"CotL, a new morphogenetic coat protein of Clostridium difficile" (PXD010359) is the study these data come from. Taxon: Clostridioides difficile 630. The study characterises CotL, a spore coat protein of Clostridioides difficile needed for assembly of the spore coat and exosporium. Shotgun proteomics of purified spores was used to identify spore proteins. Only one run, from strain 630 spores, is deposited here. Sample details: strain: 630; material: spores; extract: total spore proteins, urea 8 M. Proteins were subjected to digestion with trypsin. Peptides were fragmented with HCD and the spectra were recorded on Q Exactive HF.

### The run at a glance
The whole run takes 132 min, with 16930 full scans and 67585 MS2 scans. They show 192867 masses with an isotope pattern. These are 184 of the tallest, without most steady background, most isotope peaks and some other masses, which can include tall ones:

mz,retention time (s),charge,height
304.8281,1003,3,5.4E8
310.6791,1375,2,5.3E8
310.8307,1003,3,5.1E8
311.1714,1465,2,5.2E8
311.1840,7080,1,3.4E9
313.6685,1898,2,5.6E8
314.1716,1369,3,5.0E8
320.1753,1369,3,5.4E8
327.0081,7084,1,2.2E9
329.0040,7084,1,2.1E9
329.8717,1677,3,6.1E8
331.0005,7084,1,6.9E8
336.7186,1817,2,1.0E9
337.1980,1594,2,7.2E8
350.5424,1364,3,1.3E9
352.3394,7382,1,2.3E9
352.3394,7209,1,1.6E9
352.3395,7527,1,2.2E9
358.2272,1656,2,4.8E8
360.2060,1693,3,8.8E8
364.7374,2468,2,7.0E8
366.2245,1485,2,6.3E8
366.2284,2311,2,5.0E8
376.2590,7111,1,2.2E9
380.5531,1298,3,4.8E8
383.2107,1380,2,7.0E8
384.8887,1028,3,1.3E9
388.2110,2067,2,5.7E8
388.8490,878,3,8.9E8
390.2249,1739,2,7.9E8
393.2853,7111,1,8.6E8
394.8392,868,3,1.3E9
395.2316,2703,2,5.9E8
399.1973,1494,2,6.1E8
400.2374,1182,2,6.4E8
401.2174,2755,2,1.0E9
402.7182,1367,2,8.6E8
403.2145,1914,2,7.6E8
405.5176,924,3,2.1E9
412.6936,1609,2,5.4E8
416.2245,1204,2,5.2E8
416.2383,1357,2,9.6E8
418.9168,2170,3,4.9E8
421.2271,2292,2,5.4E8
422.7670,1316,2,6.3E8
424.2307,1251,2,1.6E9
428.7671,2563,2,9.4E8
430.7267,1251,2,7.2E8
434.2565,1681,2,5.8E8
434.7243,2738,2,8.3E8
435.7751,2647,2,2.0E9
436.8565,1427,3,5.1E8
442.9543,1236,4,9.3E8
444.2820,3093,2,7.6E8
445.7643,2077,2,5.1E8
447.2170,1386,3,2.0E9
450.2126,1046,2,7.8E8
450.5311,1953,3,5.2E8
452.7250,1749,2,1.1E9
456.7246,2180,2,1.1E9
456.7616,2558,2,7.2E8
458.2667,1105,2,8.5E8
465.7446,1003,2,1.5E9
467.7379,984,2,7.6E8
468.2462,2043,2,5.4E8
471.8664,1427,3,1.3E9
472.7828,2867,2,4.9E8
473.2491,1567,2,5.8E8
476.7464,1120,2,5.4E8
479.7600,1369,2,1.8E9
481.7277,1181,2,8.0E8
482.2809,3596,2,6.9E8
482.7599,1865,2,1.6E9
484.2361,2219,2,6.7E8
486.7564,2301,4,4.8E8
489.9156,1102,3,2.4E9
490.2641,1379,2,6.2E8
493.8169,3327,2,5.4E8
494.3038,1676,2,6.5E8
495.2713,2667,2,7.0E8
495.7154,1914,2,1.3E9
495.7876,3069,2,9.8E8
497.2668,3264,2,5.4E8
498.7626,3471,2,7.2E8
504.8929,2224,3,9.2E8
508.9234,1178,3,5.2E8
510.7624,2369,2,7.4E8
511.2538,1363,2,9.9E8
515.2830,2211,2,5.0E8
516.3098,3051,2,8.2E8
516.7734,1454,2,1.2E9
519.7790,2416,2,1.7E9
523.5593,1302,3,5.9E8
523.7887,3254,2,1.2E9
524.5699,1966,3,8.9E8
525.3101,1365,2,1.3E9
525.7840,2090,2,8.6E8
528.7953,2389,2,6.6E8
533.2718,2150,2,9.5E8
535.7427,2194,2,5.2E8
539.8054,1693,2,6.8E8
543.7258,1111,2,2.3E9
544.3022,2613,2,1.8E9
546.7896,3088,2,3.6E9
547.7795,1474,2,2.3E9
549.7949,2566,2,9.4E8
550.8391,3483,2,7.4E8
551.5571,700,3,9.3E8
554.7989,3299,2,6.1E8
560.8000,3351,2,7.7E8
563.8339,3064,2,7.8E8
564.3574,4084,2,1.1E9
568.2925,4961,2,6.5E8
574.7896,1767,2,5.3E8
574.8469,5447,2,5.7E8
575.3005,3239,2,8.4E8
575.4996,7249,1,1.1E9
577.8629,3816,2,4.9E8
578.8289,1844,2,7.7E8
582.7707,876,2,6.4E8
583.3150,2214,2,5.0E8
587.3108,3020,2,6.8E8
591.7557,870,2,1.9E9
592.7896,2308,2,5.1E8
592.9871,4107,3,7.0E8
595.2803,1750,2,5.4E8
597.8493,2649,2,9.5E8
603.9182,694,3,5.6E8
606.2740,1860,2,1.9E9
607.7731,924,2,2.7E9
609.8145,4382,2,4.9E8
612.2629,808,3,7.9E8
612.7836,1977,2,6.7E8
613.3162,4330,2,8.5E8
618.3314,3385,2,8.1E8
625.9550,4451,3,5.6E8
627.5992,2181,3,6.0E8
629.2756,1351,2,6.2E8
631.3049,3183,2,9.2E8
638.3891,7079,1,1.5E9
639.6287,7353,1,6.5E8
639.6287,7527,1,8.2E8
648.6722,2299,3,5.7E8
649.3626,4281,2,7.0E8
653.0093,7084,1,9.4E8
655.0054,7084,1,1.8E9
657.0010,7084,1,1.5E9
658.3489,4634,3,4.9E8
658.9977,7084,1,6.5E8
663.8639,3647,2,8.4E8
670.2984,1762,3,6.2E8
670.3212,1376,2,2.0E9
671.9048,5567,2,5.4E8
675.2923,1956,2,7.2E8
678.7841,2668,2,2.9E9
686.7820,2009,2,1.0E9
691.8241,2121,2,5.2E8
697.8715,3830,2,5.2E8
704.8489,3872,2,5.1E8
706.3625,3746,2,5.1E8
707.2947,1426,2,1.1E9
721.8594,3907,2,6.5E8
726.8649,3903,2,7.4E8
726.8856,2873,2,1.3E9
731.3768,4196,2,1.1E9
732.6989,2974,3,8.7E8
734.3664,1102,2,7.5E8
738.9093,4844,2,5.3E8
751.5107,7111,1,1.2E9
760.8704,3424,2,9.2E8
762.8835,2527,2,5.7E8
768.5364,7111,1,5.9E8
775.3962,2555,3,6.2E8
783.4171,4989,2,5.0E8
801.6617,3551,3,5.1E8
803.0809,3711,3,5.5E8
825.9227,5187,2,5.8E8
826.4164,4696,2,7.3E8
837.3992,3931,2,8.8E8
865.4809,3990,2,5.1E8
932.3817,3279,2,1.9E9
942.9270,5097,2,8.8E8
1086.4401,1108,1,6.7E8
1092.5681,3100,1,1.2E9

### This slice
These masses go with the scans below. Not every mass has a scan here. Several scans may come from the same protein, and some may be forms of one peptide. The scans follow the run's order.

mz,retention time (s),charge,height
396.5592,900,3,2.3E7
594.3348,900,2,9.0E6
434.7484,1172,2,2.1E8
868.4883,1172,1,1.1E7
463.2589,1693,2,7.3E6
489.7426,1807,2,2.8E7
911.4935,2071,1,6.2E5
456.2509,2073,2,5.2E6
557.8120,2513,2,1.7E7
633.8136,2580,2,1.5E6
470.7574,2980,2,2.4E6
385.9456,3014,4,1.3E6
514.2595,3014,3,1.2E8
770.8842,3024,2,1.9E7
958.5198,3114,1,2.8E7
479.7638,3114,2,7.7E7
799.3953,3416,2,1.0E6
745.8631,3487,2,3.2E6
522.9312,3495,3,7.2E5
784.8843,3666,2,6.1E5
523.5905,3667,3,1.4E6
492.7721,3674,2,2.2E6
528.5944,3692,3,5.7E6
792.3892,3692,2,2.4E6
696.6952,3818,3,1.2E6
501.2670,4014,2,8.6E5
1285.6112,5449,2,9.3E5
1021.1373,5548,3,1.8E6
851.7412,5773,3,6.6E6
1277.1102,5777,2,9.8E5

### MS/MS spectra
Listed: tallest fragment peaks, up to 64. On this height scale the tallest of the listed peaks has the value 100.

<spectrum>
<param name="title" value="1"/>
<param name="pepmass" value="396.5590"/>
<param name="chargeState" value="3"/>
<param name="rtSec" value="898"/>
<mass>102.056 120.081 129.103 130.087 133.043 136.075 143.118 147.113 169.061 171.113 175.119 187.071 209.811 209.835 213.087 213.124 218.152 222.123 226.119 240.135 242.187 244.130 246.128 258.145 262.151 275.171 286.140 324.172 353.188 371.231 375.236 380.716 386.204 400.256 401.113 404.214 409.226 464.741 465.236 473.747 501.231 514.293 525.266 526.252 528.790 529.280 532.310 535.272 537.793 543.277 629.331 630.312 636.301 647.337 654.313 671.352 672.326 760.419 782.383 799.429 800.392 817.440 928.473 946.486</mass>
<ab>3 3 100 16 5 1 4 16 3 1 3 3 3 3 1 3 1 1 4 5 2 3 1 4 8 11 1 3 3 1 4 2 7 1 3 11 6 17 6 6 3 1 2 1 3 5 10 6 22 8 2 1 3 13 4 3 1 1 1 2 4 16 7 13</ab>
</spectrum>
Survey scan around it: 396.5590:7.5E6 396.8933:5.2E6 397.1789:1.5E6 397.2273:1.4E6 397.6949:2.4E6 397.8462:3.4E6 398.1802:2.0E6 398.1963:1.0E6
Match: IKEGLDKEGAK
Certainty: 0.99
Labelled peaks:
ion	m/z
y1-H2O+	129.103
y10++	537.793
y9-H2O++	464.741
y1+	147.113
y8+	817.440
y1-NH3+	130.087
y9+	946.486
y6+	647.337
y3+	275.171
y4+	404.214
y5+	532.310
y9-H2O+	928.473
y4-H2O+	386.204
y9++	473.747
y8++	409.226
y9-NH3++	465.236
y10-NH3++	529.280
y3-NH3+	258.145
internal-GL-CO	143.118
y10-H2O++	528.790
internal-DK	244.130
internal-EG	187.071
y6++	324.172
immonium E	102.056
internal-EG-H2O	169.061
y8-H2O+	799.429
y7++	380.716
y6-H2O+	629.331
b2+	242.187
y7+	760.419
y6-NH3+	630.312
y2+	218.152
internal-GLD	286.140
internal-GL	171.113
b3+	371.231

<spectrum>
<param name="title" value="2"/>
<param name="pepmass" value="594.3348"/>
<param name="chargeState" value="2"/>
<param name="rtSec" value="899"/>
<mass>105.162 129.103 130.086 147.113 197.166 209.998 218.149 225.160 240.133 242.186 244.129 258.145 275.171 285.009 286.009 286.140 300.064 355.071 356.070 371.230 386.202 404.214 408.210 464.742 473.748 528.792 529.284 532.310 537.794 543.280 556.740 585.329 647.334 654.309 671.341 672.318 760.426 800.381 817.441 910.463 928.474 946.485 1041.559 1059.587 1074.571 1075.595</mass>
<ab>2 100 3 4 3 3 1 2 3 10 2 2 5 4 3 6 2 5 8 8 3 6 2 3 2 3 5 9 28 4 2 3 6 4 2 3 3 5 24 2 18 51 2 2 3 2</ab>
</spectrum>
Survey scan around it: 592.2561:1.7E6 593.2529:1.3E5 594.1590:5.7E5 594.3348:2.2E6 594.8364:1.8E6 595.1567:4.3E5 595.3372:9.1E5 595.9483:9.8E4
Same neutral mass as scan 1, in a different charge state and at about the same time. The peaks in common include that scan's y4+, y5+, y6+, y7+, y8+, y9+, y9++ and y10++.
Match: IKEGLDKEGAK
Certainty: 0.99
Labelled peaks:
ion	m/z
y1-H2O+	129.103
y9+	946.485
y10++	537.794
y8+	817.441
y9-H2O+	928.474
b2+	242.186
y5+	532.310
b3+	371.230
internal-GLD	286.140
y6+	647.334
y4+	404.214
y3+	275.171
y10-NH3++	529.284
y1+	147.113
y1-NH3+	130.086
y10+	1074.571
y10-H2O++	528.792
y4-H2O+	386.202
y7+	760.426
prec-H2O++	585.329
y9-H2O++	464.742
internal-DK	244.129
b2-NH3+	225.160
y9++	473.748
y3-NH3+	258.145
b10+	1041.559
y2+	218.149

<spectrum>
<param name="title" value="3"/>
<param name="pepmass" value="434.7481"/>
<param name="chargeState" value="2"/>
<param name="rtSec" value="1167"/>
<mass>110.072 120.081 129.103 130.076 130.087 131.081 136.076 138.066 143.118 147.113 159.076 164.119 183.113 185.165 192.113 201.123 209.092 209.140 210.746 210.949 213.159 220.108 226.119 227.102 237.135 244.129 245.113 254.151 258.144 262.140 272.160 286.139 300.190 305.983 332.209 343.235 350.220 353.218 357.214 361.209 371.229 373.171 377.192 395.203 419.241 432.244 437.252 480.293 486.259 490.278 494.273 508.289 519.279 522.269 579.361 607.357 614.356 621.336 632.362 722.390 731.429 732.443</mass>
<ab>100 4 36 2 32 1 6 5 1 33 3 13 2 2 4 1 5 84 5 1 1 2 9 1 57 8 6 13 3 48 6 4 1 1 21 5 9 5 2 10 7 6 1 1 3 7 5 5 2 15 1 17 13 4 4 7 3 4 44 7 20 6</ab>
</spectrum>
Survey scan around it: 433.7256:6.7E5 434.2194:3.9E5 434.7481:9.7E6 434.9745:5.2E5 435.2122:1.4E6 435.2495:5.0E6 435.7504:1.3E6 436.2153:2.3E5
Match: HVLSAVDK
Certainty: 0.99
Labelled peaks:
ion	m/z
immonium H	110.072
a2+	209.140
b2+	237.135
y2+	262.140
y6+	632.362
y1-H2O+	129.103
y1+	147.113
y1-NH3+	130.087
b3-H2O+	332.209
y7+	731.429
b5+	508.289
b5-H2O+	490.278
y5+	519.279
internal-LSA-H2O	254.151
y3+	361.209
b3+	350.220
y2-H2O+	244.129
b6+	607.357
y4+	432.244
b7+	722.390
internal-VLSA	371.229
internal-LSA	272.160
y2-NH3+	245.113
internal-SAVD	373.171
b4+	437.252
a5+	480.293
a6+	579.361
internal-AVD	286.139
b4-H2O+	419.241
internal-SAV	258.144
y6-H2O+	614.356
internal-SA	159.076
internal-VL-CO	185.165
internal-LS-H2O	183.113
y7-H2O++	357.214
internal-VLS	300.190
internal-VL	213.159
internal-SA-CO	131.081
internal-LS	201.123

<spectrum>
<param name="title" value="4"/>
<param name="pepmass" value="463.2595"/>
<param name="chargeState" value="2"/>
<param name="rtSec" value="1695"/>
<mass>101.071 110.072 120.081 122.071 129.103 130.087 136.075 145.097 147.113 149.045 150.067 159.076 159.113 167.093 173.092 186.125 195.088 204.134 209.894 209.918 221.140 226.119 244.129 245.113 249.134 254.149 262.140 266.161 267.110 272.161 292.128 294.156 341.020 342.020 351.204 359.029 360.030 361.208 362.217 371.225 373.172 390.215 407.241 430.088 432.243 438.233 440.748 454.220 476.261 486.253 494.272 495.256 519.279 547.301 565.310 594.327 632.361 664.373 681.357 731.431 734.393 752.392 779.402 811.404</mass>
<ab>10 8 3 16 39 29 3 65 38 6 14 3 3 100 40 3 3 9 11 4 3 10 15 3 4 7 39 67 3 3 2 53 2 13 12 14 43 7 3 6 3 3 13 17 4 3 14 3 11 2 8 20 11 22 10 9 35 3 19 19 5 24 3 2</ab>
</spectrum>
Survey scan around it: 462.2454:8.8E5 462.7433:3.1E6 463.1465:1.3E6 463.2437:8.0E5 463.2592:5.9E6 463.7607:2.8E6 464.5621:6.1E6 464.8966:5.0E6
Compared with scan 3, this peptide measures about 57.02 Da heavier. Recurring here: scan 3's y1+, y2+, y3+, y4+, y5+, y6+ and y7+. Shifted by that mass: that scan's b2+ to 294.156, b3+ to 407.241, b4+ to 494.272, b5+ to 565.310, b6+ to 664.373.
Match: (cam)-HVLSAVDK
Certainty: 0.50
Alternatives: H(cam)VLSAVDK [0.40]
The fragments leave the site open.
Labelled peaks for the leading candidate:
ion	m/z
a1+	167.093
a2+	266.161
b2+	294.156
y2+	262.140
y1-H2O+	129.103
y1+	147.113
y6+	632.361
y1-NH3+	130.087
b5-H2O+	547.301
y7+	731.431
y2-H2O+	244.129
b3+	407.241
y5+	519.279
b4-H2O+	476.261
b5+	565.310
immonium H	110.072
b4+	494.272
internal-LSA-H2O	254.149
y3+	361.208
y4+	432.243
b6+	664.373
y2-NH3+	245.113
internal-SA	159.076
b7+	779.402
internal-LSA	272.161
b1+	195.088
internal-SAVD	373.172

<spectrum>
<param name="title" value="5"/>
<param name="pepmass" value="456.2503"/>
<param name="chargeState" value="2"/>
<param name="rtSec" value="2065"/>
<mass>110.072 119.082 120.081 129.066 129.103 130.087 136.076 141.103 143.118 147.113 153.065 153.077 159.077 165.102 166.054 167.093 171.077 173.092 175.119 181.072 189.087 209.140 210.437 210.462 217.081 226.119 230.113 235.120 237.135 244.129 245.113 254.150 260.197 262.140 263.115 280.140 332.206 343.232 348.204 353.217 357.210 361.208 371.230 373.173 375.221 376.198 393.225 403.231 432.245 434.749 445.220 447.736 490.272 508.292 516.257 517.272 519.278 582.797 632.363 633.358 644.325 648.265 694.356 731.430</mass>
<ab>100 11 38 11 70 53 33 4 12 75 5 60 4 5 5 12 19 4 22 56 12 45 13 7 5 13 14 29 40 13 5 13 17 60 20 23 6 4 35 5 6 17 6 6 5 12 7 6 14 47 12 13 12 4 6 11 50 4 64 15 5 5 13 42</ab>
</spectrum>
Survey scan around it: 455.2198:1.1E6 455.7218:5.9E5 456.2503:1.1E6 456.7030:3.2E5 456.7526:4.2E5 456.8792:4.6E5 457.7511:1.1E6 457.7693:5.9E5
Compared with scan 3, the neutral mass is about 43.00 Da heavier. Shared peaks include scan 3's y1+, y2+, y3+, y4+, y5+, y6+ and y7+. Shifted by that mass: scan 3's b2+ to 280.140, b3+ to 393.225.
Match: (carb)-HVLSAVDK
Certainty: 0.90
Labelled peaks:
ion	m/z
immonium H	110.072
y1+	147.113
y1-H2O+	129.103
y6+	632.363
a1+	153.077
y2+	262.140
b1+	181.072
y1-NH3+	130.087
y5+	519.278
y7+	731.430
b2+	280.140
y3+	361.208
y4+	432.245
prec-NH3++	447.736
y2-H2O+	244.129
b3+	393.225
y7-H2O++	357.210
internal-VLSA	371.230
internal-SAVD	373.173
y2-NH3+	245.113
internal-SA	159.077

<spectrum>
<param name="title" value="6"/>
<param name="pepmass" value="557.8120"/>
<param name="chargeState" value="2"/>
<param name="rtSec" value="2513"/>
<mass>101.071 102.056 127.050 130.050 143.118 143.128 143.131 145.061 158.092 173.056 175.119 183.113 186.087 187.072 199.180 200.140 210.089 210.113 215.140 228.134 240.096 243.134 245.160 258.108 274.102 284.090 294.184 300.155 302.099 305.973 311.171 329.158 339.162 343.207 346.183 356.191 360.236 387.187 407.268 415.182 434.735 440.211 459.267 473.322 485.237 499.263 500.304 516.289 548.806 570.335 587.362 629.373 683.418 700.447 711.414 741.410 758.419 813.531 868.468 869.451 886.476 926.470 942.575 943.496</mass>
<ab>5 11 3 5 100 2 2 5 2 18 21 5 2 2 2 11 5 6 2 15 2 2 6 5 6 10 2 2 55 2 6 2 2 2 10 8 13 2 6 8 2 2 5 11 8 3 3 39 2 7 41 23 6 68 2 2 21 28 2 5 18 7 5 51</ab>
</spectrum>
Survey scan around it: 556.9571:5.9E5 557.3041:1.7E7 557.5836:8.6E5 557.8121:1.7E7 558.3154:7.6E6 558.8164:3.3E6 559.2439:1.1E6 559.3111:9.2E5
Match: DGEILNIGKR
Certainty: 0.99
Labelled peaks:
ion	m/z
y6+	700.447
b3+	302.099
y5+	587.362
y7+	813.531
y1+	175.119
b2+	173.056
internal-LN	228.134
y3+	360.236
y4+	473.322
internal-LN-CO	200.140
immonium E	102.056
b3-H2O+	284.090
b4+	415.182
y5-NH3+	570.335
y6-NH3+	683.418
y7++	407.268
a3+	274.102
a2+	145.061
y8+	942.575
y9++	500.304
a4+	387.187
internal-GE	187.072
y1-NH3+	158.092
internal-EI	243.134
prec-H2O++	548.806
y3-NH3+	343.207
internal-EI-CO	215.140
y5++	294.184
internal-GEI	300.155

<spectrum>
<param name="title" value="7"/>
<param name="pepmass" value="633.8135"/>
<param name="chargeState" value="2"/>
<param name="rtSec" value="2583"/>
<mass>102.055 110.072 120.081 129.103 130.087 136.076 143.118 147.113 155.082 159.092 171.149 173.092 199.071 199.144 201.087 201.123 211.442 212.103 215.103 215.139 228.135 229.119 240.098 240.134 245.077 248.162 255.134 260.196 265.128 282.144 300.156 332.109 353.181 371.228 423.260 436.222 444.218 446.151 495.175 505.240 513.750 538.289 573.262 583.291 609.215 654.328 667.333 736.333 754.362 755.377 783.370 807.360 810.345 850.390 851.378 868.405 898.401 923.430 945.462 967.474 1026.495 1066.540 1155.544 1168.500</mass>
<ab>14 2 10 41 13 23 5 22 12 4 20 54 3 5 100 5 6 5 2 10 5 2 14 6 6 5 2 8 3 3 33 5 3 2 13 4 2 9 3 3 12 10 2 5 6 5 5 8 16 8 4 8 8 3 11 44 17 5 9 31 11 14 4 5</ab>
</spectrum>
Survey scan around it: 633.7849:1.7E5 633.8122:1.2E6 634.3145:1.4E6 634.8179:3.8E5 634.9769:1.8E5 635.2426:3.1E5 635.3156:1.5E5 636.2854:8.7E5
Match: AEVVNSEDYLK
Certainty: 0.99
Labelled peaks:
ion	m/z
b2+	201.087
a2+	173.092
y7+	868.405
y1-H2O+	129.103
b3+	300.156
y8+	967.474
immonium Y	136.076
y1+	147.113
internal-VV-CO	171.149
y6+	754.362
y9+	1066.540
immonium E	102.055
y3+	423.260
y1-NH3+	130.087
y7-NH3+	851.378
y4+	538.289
internal-NSED	446.151
y2+	260.196
internal-ED	245.077
internal-VV	199.144
internal-EV-CO	201.123
internal-SED	332.109
y5+	667.333
y7-H2O+	850.390
b3-H2O+	282.144
internal-SEDY	495.175
internal-EV	229.119

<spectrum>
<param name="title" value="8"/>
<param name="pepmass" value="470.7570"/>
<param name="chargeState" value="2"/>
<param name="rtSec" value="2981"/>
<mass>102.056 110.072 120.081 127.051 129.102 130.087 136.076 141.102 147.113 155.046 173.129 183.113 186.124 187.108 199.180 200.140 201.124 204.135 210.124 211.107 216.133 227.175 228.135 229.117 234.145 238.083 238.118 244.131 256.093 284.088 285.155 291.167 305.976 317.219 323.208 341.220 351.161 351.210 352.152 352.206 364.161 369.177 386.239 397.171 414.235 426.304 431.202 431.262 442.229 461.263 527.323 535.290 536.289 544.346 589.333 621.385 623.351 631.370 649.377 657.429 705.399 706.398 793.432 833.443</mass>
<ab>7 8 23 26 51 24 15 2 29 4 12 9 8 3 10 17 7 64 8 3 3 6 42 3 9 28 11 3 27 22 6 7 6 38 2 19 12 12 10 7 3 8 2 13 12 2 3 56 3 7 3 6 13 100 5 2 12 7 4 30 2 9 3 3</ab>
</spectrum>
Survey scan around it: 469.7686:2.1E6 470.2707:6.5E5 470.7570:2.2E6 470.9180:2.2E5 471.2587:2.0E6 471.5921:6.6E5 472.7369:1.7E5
Match: D(-h2o)GEILNIGK
Certainty: 0.80
Alternatives: DGE(-h2o)ILNIGK [0.05]
The fragments leave the site open.
Labelled peaks for the leading candidate:
ion	m/z
y5+	544.346
y2+	204.135
y4+	431.262
y1-H2O+	129.102
internal-LN	228.135
y3+	317.219
y6+	657.429
y1+	147.113
a3+	256.093
a2+	127.051
y1-NH3+	130.087
b3+	284.088
internal-ILN	341.220
internal-LN-CO	200.140
b4+	397.171
y4-NH3+	414.235
internal-IL-CO	199.180
y2-H2O+	186.124
a4+	369.177
immonium E	102.056
internal-NIG	285.155
internal-IL	227.175
b2+	155.046
y4++	216.133
y2-NH3+	187.108
y5-NH3+	527.323

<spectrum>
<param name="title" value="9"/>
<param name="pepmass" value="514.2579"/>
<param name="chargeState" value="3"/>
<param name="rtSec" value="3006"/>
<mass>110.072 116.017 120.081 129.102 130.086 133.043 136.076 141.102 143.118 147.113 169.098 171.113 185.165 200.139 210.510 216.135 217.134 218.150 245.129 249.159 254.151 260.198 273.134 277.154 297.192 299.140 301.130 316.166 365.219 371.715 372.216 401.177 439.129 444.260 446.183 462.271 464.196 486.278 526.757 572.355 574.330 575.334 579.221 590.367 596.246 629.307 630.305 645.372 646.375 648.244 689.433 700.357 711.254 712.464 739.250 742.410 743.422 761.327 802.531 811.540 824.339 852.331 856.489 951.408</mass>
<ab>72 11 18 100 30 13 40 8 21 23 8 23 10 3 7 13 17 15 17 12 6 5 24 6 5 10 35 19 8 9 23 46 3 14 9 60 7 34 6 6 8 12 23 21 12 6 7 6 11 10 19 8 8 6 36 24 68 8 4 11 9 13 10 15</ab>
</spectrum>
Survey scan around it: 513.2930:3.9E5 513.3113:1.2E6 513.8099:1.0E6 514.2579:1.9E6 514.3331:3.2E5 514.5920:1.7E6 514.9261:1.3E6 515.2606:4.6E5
Match: HYYDC(cam)IVKPFAK
Certainty: 0.99
Labelled peaks:
ion	m/z
y1-H2O+	129.102
immonium H	110.072
y4+	462.271
immonium Y	136.076
b5+	739.250
b2+	301.130
y1-NH3+	130.086
a2+	273.134
y1+	147.113
b4+	579.221
y5+	590.367
internal-PFA	316.166
y6+	689.433
immonium F	120.081
internal-PF-CO	217.134
internal-PF	245.129
y2+	218.150
b7+	951.408
y4-H2O+	444.260
immonium C(cam)	133.043
b6+	852.331
a6+	824.339
b3-H2O+	446.183
a5+	711.254
y3+	365.219
b3+	464.196
internal-YDC(cam)	439.129
y2-H2O+	200.139

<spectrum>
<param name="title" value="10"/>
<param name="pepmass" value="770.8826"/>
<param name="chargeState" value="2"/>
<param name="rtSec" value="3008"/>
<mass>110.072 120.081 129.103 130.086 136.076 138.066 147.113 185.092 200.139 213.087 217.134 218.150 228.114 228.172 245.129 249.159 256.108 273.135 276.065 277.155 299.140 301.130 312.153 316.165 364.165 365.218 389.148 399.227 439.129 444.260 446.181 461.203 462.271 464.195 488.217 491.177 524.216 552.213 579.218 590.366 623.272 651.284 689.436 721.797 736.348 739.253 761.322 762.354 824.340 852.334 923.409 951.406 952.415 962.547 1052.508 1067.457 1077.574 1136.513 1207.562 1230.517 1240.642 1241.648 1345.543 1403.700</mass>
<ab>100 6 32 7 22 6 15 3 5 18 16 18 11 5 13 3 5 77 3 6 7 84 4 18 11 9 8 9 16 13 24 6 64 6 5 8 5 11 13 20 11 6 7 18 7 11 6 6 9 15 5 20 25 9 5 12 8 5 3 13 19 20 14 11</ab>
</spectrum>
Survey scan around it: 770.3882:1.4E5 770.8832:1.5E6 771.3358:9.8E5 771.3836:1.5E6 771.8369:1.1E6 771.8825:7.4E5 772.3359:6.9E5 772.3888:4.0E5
Same neutral mass as scan 9, in a different charge state and at about the same time. Shared peaks include scan 9's b6+, b7+, y1+, y2+, y3+, y4+, y5+ and y6+.
Match: HYYDC(cam)IVKPFAK
Certainty: 0.99
Labelled peaks:
ion	m/z
immonium H	110.072
b2+	301.130
a2+	273.135
y4+	462.271
y1-H2O+	129.103
b3-H2O+	446.181
immonium Y	136.076
y10+ 13C	1241.648
y5+	590.366
b7+	951.406
y10+	1240.642
internal-PFA	316.165
y2+	218.150
internal-PF-CO	217.134
internal-YDC(cam)	439.129
b6+	852.334
y1+	147.113
b4+	579.218
internal-PF	245.129
y4-H2O+	444.260
b5+	739.253
internal-YDC(cam)I	552.213
y11+	1403.700
a6+	824.340
y8+	962.547
y3+	365.218
internal-DC(cam)I	389.148
y9+	1077.574
y1-NH3+	130.086
y6+	689.436
immonium F	120.081
b3+	464.195
y2-H2O+	200.139
a7+	923.409
internal-DC(cam)IV	488.217
internal-VK	228.172
internal-DC(cam)	276.065
Further peaks fit a co-eluting peptide: VPDYDSELC(cam)VGC(cam)K (2+, m/z 771.33): y3+ 364.165, y6+ 736.348, y9+ 1067.457, y10+ 1230.517, y11+ 1345.543

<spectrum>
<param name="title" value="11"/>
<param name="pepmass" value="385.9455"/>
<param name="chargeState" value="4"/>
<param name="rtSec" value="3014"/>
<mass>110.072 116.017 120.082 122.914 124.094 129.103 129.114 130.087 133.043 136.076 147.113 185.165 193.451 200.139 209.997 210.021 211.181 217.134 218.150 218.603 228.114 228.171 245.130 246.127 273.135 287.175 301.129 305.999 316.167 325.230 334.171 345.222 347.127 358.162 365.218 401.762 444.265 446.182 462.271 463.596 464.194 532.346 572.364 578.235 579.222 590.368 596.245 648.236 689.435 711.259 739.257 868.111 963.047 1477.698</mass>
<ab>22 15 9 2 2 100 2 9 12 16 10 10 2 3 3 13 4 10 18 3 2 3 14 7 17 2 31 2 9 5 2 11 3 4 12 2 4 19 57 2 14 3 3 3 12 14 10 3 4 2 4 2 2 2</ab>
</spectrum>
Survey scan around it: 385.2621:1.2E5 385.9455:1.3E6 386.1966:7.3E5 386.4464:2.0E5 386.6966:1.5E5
The same neutral mass as scan 9, in a different charge state and at about the same time. Shared peaks include that scan's b4+, b5+, y1+, y2+, y3+, y4+, y5+ and y6+.
Match: HYYDC(cam)IVKPFAK
Certainty: 0.99
Labelled peaks:
ion	m/z
y1-H2O+	129.103
y4+	462.271
b2+	301.129
immonium H	110.072
b3-H2O+	446.182
y2+	218.150
a2+	273.135
immonium Y	136.076
y5+	590.368
internal-PF	245.130
b3+	464.194
y3+	365.218
b4+	579.222
immonium C(cam)	133.043
y6++	345.222
internal-PF-CO	217.134
y1+	147.113
internal-PFA	316.167
y1-NH3+	130.087
immonium F	120.082
b5+	739.257
y6+	689.435
internal-VK	228.171
y2-H2O+	200.139
y7++	401.762
y5-NH3++	287.175
a5+	711.259

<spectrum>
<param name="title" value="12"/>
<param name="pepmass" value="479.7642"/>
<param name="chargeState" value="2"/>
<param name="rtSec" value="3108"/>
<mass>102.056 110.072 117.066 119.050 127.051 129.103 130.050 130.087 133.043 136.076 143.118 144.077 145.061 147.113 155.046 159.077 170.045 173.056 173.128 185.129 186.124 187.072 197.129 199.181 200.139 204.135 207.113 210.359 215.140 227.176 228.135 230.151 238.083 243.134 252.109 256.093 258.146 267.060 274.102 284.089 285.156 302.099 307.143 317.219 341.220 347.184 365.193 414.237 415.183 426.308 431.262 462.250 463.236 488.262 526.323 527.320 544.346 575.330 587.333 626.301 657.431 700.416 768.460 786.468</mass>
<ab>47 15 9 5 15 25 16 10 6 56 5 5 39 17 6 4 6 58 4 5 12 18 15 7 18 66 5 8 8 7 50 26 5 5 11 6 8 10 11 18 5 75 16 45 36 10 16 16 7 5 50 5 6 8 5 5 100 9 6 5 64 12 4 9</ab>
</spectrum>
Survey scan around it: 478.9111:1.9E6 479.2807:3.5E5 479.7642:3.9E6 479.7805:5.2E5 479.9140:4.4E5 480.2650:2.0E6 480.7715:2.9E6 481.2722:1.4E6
Relative to scan 6, the neutral mass is about 156.10 Da lighter. The peaks in common include that scan's b2+, b3+ and b4+. Shifted by that mass: that scan's y3+ to 204.135 (y2+ here), y4+ to 317.219 (y3+ here), y5+ to 431.262 (y4+ here), y6+ to 544.346 (y5+ here), y7+ to 657.431 (y6+ here).
Match: DGEILNIGK
Certainty: 0.99
Labelled peaks:
ion	m/z
y5+	544.346
b3+	302.099
y2+	204.135
y6+	657.431
b2+	173.056
internal-LN	228.135
y4+	431.262
immonium E	102.056
y3+	317.219
a2+	145.061
internal-ILN	341.220
y1-H2O+	129.103
internal-LN-CO	200.139
internal-GE	187.072
b3-H2O+	284.089
y1+	147.113
y4-NH3+	414.237
y2-H2O+	186.124
a3+	274.102
y1-NH3+	130.087
y7+	786.468
internal-EI-CO	215.140
internal-IL	227.176
b4+	415.183
internal-IL-CO	199.181
b2-H2O+	155.046
y5-NH3+	527.320
internal-EI	243.134
internal-NIG	285.156
internal-GE-CO	159.077
y7-H2O+	768.460
Further peaks fit a co-eluting peptide: HNLPIYAYGVC(cam)K (3+, m/z 478.91): b2+ 252.109, y2+ 307.143, b3+ 365.193, b4+ 462.250, y4+ 463.236, b5+ 575.330, y5+ 626.301

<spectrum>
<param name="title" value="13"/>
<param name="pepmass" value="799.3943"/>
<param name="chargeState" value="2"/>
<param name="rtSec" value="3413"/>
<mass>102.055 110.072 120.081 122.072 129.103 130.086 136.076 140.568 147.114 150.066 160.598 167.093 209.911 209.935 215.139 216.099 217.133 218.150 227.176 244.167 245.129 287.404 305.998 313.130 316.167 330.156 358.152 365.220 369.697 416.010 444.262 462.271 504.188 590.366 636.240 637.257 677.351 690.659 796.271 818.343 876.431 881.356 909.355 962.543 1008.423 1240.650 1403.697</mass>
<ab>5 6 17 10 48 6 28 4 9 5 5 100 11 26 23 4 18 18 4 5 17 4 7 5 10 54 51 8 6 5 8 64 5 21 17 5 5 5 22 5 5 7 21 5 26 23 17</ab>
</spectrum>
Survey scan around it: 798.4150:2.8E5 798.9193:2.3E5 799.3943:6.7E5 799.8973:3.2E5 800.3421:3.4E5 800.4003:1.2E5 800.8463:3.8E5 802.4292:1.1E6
Against scan 11, this peptide measures about 57.02 Da heavier. Recurring here: that scan's y1+, y2+, y3+, y4+ and y5+. Moved by the same mass: that scan's b2+ to 358.152, b4+ to 636.240, b5+ to 796.271.
Match: H(cam)YYDC(cam)IVKPFAK
Certainty: 0.60
Alternatives: (cam)-HYYDC(cam)IVKPFAK [0.30]
The fragments leave the site open.
Labelled peaks for the leading candidate:
ion	m/z
a1+	167.093
y4+	462.271
a2+	330.156
b2+	358.152
y1-H2O+	129.103
immonium Y	136.076
b7+	1008.423
y10+	1240.650
b5+	796.271
y5+	590.366
b6+	909.355
y2+	218.150
internal-PF-CO	217.133
y11+	1403.697
immonium F	120.081
internal-PF	245.129
b4+	636.240
internal-PFA	316.167
y1+	147.114
y4-H2O+	444.262
y3+	365.220
a6+	881.356
y1-NH3+	130.086
immonium H	110.072
y8+	962.543

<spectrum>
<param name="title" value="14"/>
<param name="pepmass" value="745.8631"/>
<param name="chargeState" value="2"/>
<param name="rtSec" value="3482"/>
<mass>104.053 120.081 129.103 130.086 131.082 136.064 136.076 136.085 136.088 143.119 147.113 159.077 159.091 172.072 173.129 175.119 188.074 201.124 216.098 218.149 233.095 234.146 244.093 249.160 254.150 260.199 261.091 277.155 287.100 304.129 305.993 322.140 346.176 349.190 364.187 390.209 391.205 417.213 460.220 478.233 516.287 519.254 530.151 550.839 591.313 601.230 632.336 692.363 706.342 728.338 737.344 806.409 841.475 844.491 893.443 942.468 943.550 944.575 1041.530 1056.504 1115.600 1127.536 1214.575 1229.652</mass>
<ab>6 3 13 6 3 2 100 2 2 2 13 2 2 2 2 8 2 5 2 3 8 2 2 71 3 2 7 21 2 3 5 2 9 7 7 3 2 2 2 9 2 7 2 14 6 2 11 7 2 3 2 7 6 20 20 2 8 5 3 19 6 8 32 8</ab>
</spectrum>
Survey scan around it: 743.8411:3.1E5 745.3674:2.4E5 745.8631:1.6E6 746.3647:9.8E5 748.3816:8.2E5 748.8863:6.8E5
Match: YLSAYSNTLEMAK
Certainty: 0.99
Labelled peaks:
ion	m/z
immonium Y	136.076
a2+	249.160
y11+	1214.575
b2+	277.155
y8+	893.443
y9+	1056.504
y1+	147.113
y1-H2O+	129.103
y4+	478.233
b3-H2O+	346.176
y10+	1127.536
internal-EM-CO	233.095
y3+	349.190
internal-EM	261.091
y7+	806.409
b3+	364.187
y6+	692.363
y1-NH3+	130.086
y5+	591.313
immonium M	104.053
y2-NH3+	201.124
y2+	218.149
internal-SA-CO	131.082
internal-SAY-H2O	304.129
internal-SAY	322.140
b4-H2O+	417.213
internal-SA	159.077
internal-NT	216.098
prec-NH3++	737.344
y4-H2O+	460.220

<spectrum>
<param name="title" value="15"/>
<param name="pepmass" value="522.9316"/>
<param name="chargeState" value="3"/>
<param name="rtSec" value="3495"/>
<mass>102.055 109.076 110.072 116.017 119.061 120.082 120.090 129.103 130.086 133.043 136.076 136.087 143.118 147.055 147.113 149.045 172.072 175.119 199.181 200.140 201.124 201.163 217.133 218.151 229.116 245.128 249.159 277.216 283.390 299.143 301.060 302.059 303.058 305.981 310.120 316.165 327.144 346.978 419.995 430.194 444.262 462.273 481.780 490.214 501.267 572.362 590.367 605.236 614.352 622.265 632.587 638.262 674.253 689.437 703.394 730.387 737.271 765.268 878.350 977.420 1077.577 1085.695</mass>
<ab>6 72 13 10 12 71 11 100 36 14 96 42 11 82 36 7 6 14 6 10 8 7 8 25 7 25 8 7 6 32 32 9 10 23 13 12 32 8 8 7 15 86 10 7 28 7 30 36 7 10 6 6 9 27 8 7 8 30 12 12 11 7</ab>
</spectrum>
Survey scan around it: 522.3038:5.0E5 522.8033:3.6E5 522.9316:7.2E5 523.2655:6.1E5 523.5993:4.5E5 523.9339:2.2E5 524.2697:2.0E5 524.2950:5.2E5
Relative to scan 11, the neutral mass is about 26.02 Da heavier. The peaks in common include that scan's y1+, y2+, y4+, y5+ and y6+. Moved by the same mass: scan 11's b2+ to 327.144, b3+ to 490.214, b4+ to 605.236, b5+ to 765.268.
Match: (+26)-HYYDC(cam)IVKPFAK
Certainty: 0.75
Labelled peaks:
ion	m/z
y1-H2O+	129.103
immonium Y	136.076
y4+	462.273
immonium F	120.082
a1+	136.087
y1-NH3+	130.086
y1+	147.113
b4+	605.236
b2+	327.144
b5+	765.268
y5+	590.367
y6+	689.437
internal-PF	245.128
y2+	218.151
y4-H2O+	444.262
immonium C(cam)	133.043
immonium H	110.072
internal-PFA	316.165
b6+	878.350
b7+	977.420
y9+	1077.577
y2-H2O+	200.140
y8++	481.780
y2-NH3+	201.124
a5+	737.271
internal-PF-CO	217.133
b3+	490.214

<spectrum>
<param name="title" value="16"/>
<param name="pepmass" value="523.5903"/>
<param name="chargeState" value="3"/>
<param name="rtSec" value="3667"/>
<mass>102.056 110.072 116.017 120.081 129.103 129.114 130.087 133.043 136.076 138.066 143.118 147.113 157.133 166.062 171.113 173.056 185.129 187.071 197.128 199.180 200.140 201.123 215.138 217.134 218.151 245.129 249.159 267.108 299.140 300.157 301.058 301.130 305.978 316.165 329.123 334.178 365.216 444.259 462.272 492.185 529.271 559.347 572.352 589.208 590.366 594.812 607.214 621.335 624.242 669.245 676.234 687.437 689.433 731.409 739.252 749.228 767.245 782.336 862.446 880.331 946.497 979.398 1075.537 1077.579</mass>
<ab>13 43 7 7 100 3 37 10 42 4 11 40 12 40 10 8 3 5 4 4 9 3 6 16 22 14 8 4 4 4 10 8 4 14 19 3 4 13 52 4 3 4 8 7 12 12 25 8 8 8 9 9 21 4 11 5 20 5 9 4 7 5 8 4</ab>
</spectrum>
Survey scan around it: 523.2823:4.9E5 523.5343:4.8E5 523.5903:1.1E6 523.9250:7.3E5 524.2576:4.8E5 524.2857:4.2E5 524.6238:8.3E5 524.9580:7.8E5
Compared with scan 11, this peptide measures about 28.00 Da heavier. Recurring here: scan 11's y1+, y2+, y3+, y4+, y5+ and y6+. Moved by the same mass: scan 11's b2+ to 329.123, b3+ to 492.185, b4+ to 607.214, b5+ to 767.245.
Match: (fo)-HYYDC(cam)IVKPFAK
Certainty: 0.90
Labelled peaks:
ion	m/z
y1-H2O+	129.103
y4+	462.272
immonium H	110.072
immonium Y	136.076
y1+	147.113
b1+	166.062
y1-NH3+	130.087
b4+	607.214
y2+	218.151
y6+	689.433
b5+	767.245
b2+	329.123
internal-PF-CO	217.134
internal-PFA	316.165
internal-PF	245.129
y4-H2O+	444.259
y5+	590.366
a5+	739.252
immonium C(cam)	133.043
y2-H2O+	200.140
a2+	301.130
immonium F	120.081
b4-H2O+	589.208
b7+	979.398
b5-H2O+	749.228
b3+	492.185
y9+	1077.579
y3+	365.216
b6+	880.331
a1+	138.066
y2-NH3+	201.123

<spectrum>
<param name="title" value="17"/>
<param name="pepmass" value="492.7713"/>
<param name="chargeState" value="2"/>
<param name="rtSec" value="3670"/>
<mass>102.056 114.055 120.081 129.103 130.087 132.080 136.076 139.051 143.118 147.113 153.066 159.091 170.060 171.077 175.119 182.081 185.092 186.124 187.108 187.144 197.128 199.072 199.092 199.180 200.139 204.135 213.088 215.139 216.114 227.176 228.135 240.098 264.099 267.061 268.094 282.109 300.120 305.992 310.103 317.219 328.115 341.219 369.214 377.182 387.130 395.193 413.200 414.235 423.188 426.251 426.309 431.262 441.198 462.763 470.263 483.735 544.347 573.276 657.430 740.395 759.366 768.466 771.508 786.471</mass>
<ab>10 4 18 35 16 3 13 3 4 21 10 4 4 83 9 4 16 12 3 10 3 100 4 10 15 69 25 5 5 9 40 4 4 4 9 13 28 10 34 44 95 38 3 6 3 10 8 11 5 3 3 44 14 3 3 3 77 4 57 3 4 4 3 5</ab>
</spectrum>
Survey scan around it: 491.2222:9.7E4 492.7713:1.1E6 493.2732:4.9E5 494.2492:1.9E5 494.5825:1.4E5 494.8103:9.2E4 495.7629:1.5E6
Compared with scan 12, the neutral mass is about 26.01 Da heavier. The peaks in common include scan 12's y1+, y2+, y3+, y4+, y5+, y6+ and y7+. Shifted by that mass: scan 12's b2+ to 199.072, b3+ to 328.115, b4+ to 441.198.
Match: (+26)-DGEILNIGK
Certainty: 0.85
Labelled peaks:
ion	m/z
b2+	199.072
b3+	328.115
a2+	171.077
y5+	544.347
y2+	204.135
y6+	657.430
y4+	431.262
y3+	317.219
internal-LN	228.135
internal-ILN	341.219
y1-H2O+	129.103
b3-H2O+	310.103
a3+	300.120
y1+	147.113
y1-NH3+	130.087
internal-LN-CO	200.139
b4+	441.198
y2-H2O+	186.124
y4-NH3+	414.235
immonium E	102.056
internal-IL-CO	199.180
internal-IL	227.176
y7+	786.471
b4-H2O+	423.188
a1+	114.055
y7-H2O+	768.466
y2-NH3+	187.108
internal-EILN	470.263

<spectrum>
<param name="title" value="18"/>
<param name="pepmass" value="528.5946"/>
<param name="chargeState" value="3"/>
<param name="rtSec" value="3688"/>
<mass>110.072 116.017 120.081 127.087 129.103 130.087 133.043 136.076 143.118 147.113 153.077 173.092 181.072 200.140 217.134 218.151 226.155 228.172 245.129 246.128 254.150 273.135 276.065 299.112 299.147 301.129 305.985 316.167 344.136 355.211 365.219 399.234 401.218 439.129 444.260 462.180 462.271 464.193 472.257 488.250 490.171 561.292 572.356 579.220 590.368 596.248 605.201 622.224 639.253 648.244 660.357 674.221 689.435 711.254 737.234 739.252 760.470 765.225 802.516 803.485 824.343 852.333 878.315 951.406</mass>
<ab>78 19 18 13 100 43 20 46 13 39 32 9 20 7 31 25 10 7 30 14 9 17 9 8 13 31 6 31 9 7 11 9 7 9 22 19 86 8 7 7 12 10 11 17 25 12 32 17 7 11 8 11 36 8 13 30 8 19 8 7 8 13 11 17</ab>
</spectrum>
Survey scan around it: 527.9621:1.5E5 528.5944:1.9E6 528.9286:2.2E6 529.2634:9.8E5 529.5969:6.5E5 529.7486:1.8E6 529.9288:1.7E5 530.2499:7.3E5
Against scan 11, the neutral mass is about 43.01 Da heavier. Recurring here: that scan's y1+, y2+, y3+, y4+, y5+ and y6+. Shifted by that mass: that scan's b2+ to 344.136, b4+ to 622.224.
Match: (carb)-HYYDC(cam)IVKPFAK
Certainty: 0.85
Labelled peaks:
ion	m/z
y1-H2O+	129.103
y4+	462.271
immonium H	110.072
immonium Y	136.076
y1-NH3+	130.087
y1+	147.113
y6+	689.435
a1+	153.077
internal-PFA	316.167
y5+	590.368
y2+	218.151
y4-H2O+	444.260
immonium C(cam)	133.043
b1+	181.072
immonium F	120.081
b4+	622.224
y3+	365.219
internal-YDC(cam)	439.129
b2+	344.136
y7+	802.516
y2-H2O+	200.140

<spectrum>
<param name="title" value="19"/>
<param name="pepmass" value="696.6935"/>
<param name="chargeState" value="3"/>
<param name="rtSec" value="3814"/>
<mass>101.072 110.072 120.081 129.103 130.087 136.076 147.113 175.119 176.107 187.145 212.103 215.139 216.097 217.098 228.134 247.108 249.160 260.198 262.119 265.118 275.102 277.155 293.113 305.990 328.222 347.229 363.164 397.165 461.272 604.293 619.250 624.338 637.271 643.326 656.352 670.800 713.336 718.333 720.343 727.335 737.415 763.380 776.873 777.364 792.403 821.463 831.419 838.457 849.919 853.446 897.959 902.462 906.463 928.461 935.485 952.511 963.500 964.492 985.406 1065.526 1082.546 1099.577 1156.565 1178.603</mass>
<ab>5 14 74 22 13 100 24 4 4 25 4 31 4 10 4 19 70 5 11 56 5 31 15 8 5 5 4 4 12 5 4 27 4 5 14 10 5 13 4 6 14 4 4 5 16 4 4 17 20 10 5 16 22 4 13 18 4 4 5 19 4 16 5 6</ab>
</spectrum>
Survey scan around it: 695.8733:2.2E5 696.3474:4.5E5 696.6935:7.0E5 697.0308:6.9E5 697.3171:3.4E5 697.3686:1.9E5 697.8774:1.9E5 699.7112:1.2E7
Match: LYLDGQINRPFN(deam)C(cam)HVIK
Certainty: 0.65
Alternatives: LYLDGQIN(deam)RPFNC(cam)HVIK [0.25]
The fragments leave the site open.
Labelled peaks for the leading candidate:
ion	m/z
immonium Y	136.076
immonium F	120.081
a2+	249.160
b2+	277.155
y1+	147.113
y15++	906.463
y1-H2O+	129.103
y14++	849.919
y13++	792.403
y5+	656.352
immonium H	110.072
y1-NH3+	130.087
y10++	643.326
immonium Q	101.072
y2+	260.198
y15-NH3++	897.959
internal-C(cam)HV	397.165
internal-IN	228.134

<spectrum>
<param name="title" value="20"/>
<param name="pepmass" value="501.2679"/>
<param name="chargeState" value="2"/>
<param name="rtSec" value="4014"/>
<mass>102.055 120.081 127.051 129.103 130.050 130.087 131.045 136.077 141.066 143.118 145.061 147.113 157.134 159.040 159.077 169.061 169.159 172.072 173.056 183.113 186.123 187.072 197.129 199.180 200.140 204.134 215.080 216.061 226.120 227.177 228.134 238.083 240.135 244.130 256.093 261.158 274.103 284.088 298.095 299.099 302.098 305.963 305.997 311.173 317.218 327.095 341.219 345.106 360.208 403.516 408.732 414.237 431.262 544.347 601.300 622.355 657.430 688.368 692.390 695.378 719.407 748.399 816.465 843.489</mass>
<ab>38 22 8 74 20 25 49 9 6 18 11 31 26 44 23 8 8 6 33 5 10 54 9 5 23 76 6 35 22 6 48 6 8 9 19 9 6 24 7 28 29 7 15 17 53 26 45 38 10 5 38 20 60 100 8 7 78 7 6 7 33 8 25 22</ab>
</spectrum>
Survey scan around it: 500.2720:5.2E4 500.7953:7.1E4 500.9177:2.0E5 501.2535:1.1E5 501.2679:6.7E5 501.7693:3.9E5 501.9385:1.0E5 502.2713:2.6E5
Relative to scan 12, this peptide measures about 43.01 Da heavier. Shared peaks include scan 12's y1+, y2+, y3+, y4+, y5+ and y6+. Shifted by that mass: that scan's b2+ to 216.061, b3+ to 345.106.
Match: (carb)-DGEILNIGK
Certainty: 0.90
Labelled peaks:
ion	m/z
y5+	544.347
y6+	657.430
y2+	204.134
y1-H2O+	129.103
y4+	431.262
internal-GE	187.072
y3+	317.218
a1+	131.045
internal-LN	228.134
internal-ILN	341.219
b1+	159.040
immonium E	102.055
b3+	345.106
b2+	216.061
y1+	147.113
b3-H2O+	327.095
y1-NH3+	130.087
internal-GE-CO	159.077
internal-LN-CO	200.140
y8+	843.489
y4-NH3+	414.237
y2-H2O+	186.123
internal-GE-H2O	169.061
internal-IL	227.177
internal-IL-CO	199.180

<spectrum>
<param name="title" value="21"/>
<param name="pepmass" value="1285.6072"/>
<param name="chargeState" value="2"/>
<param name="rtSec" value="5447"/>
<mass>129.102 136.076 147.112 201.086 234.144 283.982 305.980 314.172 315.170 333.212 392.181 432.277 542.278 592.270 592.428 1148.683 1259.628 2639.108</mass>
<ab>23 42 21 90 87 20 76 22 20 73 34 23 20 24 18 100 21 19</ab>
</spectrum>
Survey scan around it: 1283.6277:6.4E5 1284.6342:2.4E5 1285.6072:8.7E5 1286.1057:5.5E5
Match: AELYDLEDM(ox)TLTEMHDTLVVSK as its M+1 isotope
Certainty: 0.85
Labelled peaks:
ion	m/z
b2+	201.086
y2+	234.144
y3+	333.212
immonium Y	136.076
internal-LYD	392.181
y1-H2O+	129.102
y4+	432.277
b3+	314.172
y11+	1259.628
y1+	147.112

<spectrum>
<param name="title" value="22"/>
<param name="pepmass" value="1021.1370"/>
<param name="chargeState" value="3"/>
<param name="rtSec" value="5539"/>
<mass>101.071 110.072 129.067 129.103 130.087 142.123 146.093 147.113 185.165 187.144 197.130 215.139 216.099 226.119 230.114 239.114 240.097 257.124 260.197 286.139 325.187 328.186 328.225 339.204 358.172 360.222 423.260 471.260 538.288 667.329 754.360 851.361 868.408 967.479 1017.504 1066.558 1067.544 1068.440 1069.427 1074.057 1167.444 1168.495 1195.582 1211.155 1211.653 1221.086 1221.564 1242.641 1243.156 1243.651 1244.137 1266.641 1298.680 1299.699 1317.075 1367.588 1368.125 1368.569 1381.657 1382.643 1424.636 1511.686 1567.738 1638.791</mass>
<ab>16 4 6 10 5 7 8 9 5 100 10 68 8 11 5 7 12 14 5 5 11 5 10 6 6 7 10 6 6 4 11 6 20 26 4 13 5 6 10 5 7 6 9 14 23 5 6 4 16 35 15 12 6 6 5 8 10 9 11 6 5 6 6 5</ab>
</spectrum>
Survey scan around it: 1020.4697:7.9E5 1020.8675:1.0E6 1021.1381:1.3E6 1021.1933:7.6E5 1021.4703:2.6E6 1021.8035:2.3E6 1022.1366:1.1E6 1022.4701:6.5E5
Against scan 7, the neutral mass is about 1794.78 Da heavier. Recurring here: scan 7's y2+, y3+, y4+, y5+, y6+, y7+, y8+ and y9+.
Match: TLLTC(cam)DAFGC(cam)HFASVDAEVVNSEDYLK
Certainty: 0.99
Labelled peaks:
ion	m/z
a2+	187.144
b2+	215.139
y8+	967.479
y7+	868.408
y9+	1066.558
y11+	1266.641
y6+	754.360
y12+	1381.657
b2-H2O+	197.130
y1-H2O+	129.103
b3+	328.225
y3+	423.260
y10+	1195.582
y1+	147.113
y24++	1367.588
y4+	538.288
y14+	1567.738
internal-EVV	328.186
y1-NH3+	130.087
y15+	1638.791
y2+	260.197
internal-VDA	286.139
y23++	1317.075
y5+	667.329
immonium H	110.072

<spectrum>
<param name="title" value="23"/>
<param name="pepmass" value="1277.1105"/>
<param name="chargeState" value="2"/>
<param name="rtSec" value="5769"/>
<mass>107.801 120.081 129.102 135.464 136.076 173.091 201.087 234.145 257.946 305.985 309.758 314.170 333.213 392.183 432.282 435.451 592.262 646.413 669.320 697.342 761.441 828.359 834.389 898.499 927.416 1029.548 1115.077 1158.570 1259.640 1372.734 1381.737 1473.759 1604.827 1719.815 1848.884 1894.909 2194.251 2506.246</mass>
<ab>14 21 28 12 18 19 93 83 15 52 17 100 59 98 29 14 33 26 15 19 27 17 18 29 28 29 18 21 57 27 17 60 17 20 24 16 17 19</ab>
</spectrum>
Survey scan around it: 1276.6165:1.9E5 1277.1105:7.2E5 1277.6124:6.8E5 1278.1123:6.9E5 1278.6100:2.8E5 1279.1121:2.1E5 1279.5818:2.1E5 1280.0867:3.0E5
Match: AELYDLEDMTLTEMHDTLVVSK
Certainty: 0.99
Labelled peaks:
ion	m/z
b3+	314.170
internal-LYD	392.183
b2+	201.087
y2+	234.145
y13+	1473.759
y3+	333.213
y11+	1259.640
b5+	592.262
y4+	432.282
y8+	898.499
y9+	1029.548
y1-H2O+	129.102
y7+	761.441
y6+	646.413
y16+	1848.884
y10+	1158.570
y15+	1719.815
a2+	173.091
b7+	834.389
immonium Y	136.076

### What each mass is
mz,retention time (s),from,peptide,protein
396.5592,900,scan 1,IKEGLDKEGAK,norV
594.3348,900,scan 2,IKEGLDKEGAK,norV
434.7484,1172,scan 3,HVLSAVDK,norV
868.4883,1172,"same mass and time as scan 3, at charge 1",HVLSAVDK,norV
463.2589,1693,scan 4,(cam)-HVLSAVDK (site uncertain),norV
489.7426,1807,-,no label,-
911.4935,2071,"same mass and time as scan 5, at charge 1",(carb)-HVLSAVDK,norV
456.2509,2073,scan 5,(carb)-HVLSAVDK,norV
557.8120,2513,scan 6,DGEILNIGKR,norV
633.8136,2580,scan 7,AEVVNSEDYLK,norV
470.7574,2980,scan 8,D(-h2o)GEILNIGK (site uncertain),norV
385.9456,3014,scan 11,HYYDC(cam)IVKPFAK,norV
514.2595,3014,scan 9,HYYDC(cam)IVKPFAK,norV
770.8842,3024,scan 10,HYYDC(cam)IVKPFAK,norV
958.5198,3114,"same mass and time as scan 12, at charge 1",DGEILNIGK,norV
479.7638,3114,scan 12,DGEILNIGK,norV
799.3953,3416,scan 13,H(cam)YYDC(cam)IVKPFAK (site uncertain),norV
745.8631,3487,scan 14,YLSAYSNTLEMAK,norV
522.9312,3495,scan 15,(+26)-HYYDC(cam)IVKPFAK (uncertain),"norV, if the peptide is right"
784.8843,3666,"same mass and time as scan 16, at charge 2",(fo)-HYYDC(cam)IVKPFAK,norV
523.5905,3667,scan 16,(fo)-HYYDC(cam)IVKPFAK,norV
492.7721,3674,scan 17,(+26)-DGEILNIGK,norV
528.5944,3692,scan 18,(carb)-HYYDC(cam)IVKPFAK,norV
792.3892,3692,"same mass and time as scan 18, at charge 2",(carb)-HYYDC(cam)IVKPFAK,norV
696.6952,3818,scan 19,LYLDGQINRPFN(deam)C(cam)HVIK (site uncertain),norV
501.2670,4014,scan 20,(carb)-DGEILNIGK,norV
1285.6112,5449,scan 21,AELYDLEDM(ox)TLTEMHDTLVVSK as its M+1 isotope,norV
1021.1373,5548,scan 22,TLLTC(cam)DAFGC(cam)HFASVDAEVVNSEDYLK,norV
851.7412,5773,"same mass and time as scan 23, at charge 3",AELYDLEDMTLTEMHDTLVVSK,norV
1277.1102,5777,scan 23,AELYDLEDMTLTEMHDTLVVSK,norV

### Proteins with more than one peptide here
- Scans 1, 2, 3, 4, 5, 6, 7, 8, 9, 10, 11, 12, 13, 14, 16, 17, 18, 19, 20, 21, 22 and 23: 10 peptides of Anaerobic nitric oxide reductase flavorubredoxin (FlRd) (FlavoRb) (norV, Q18B19). These scans cover residues 109-135, 160-186, 190-209, 259-271 and 273-305 of its 397 residues. Scan 15 may belong here too.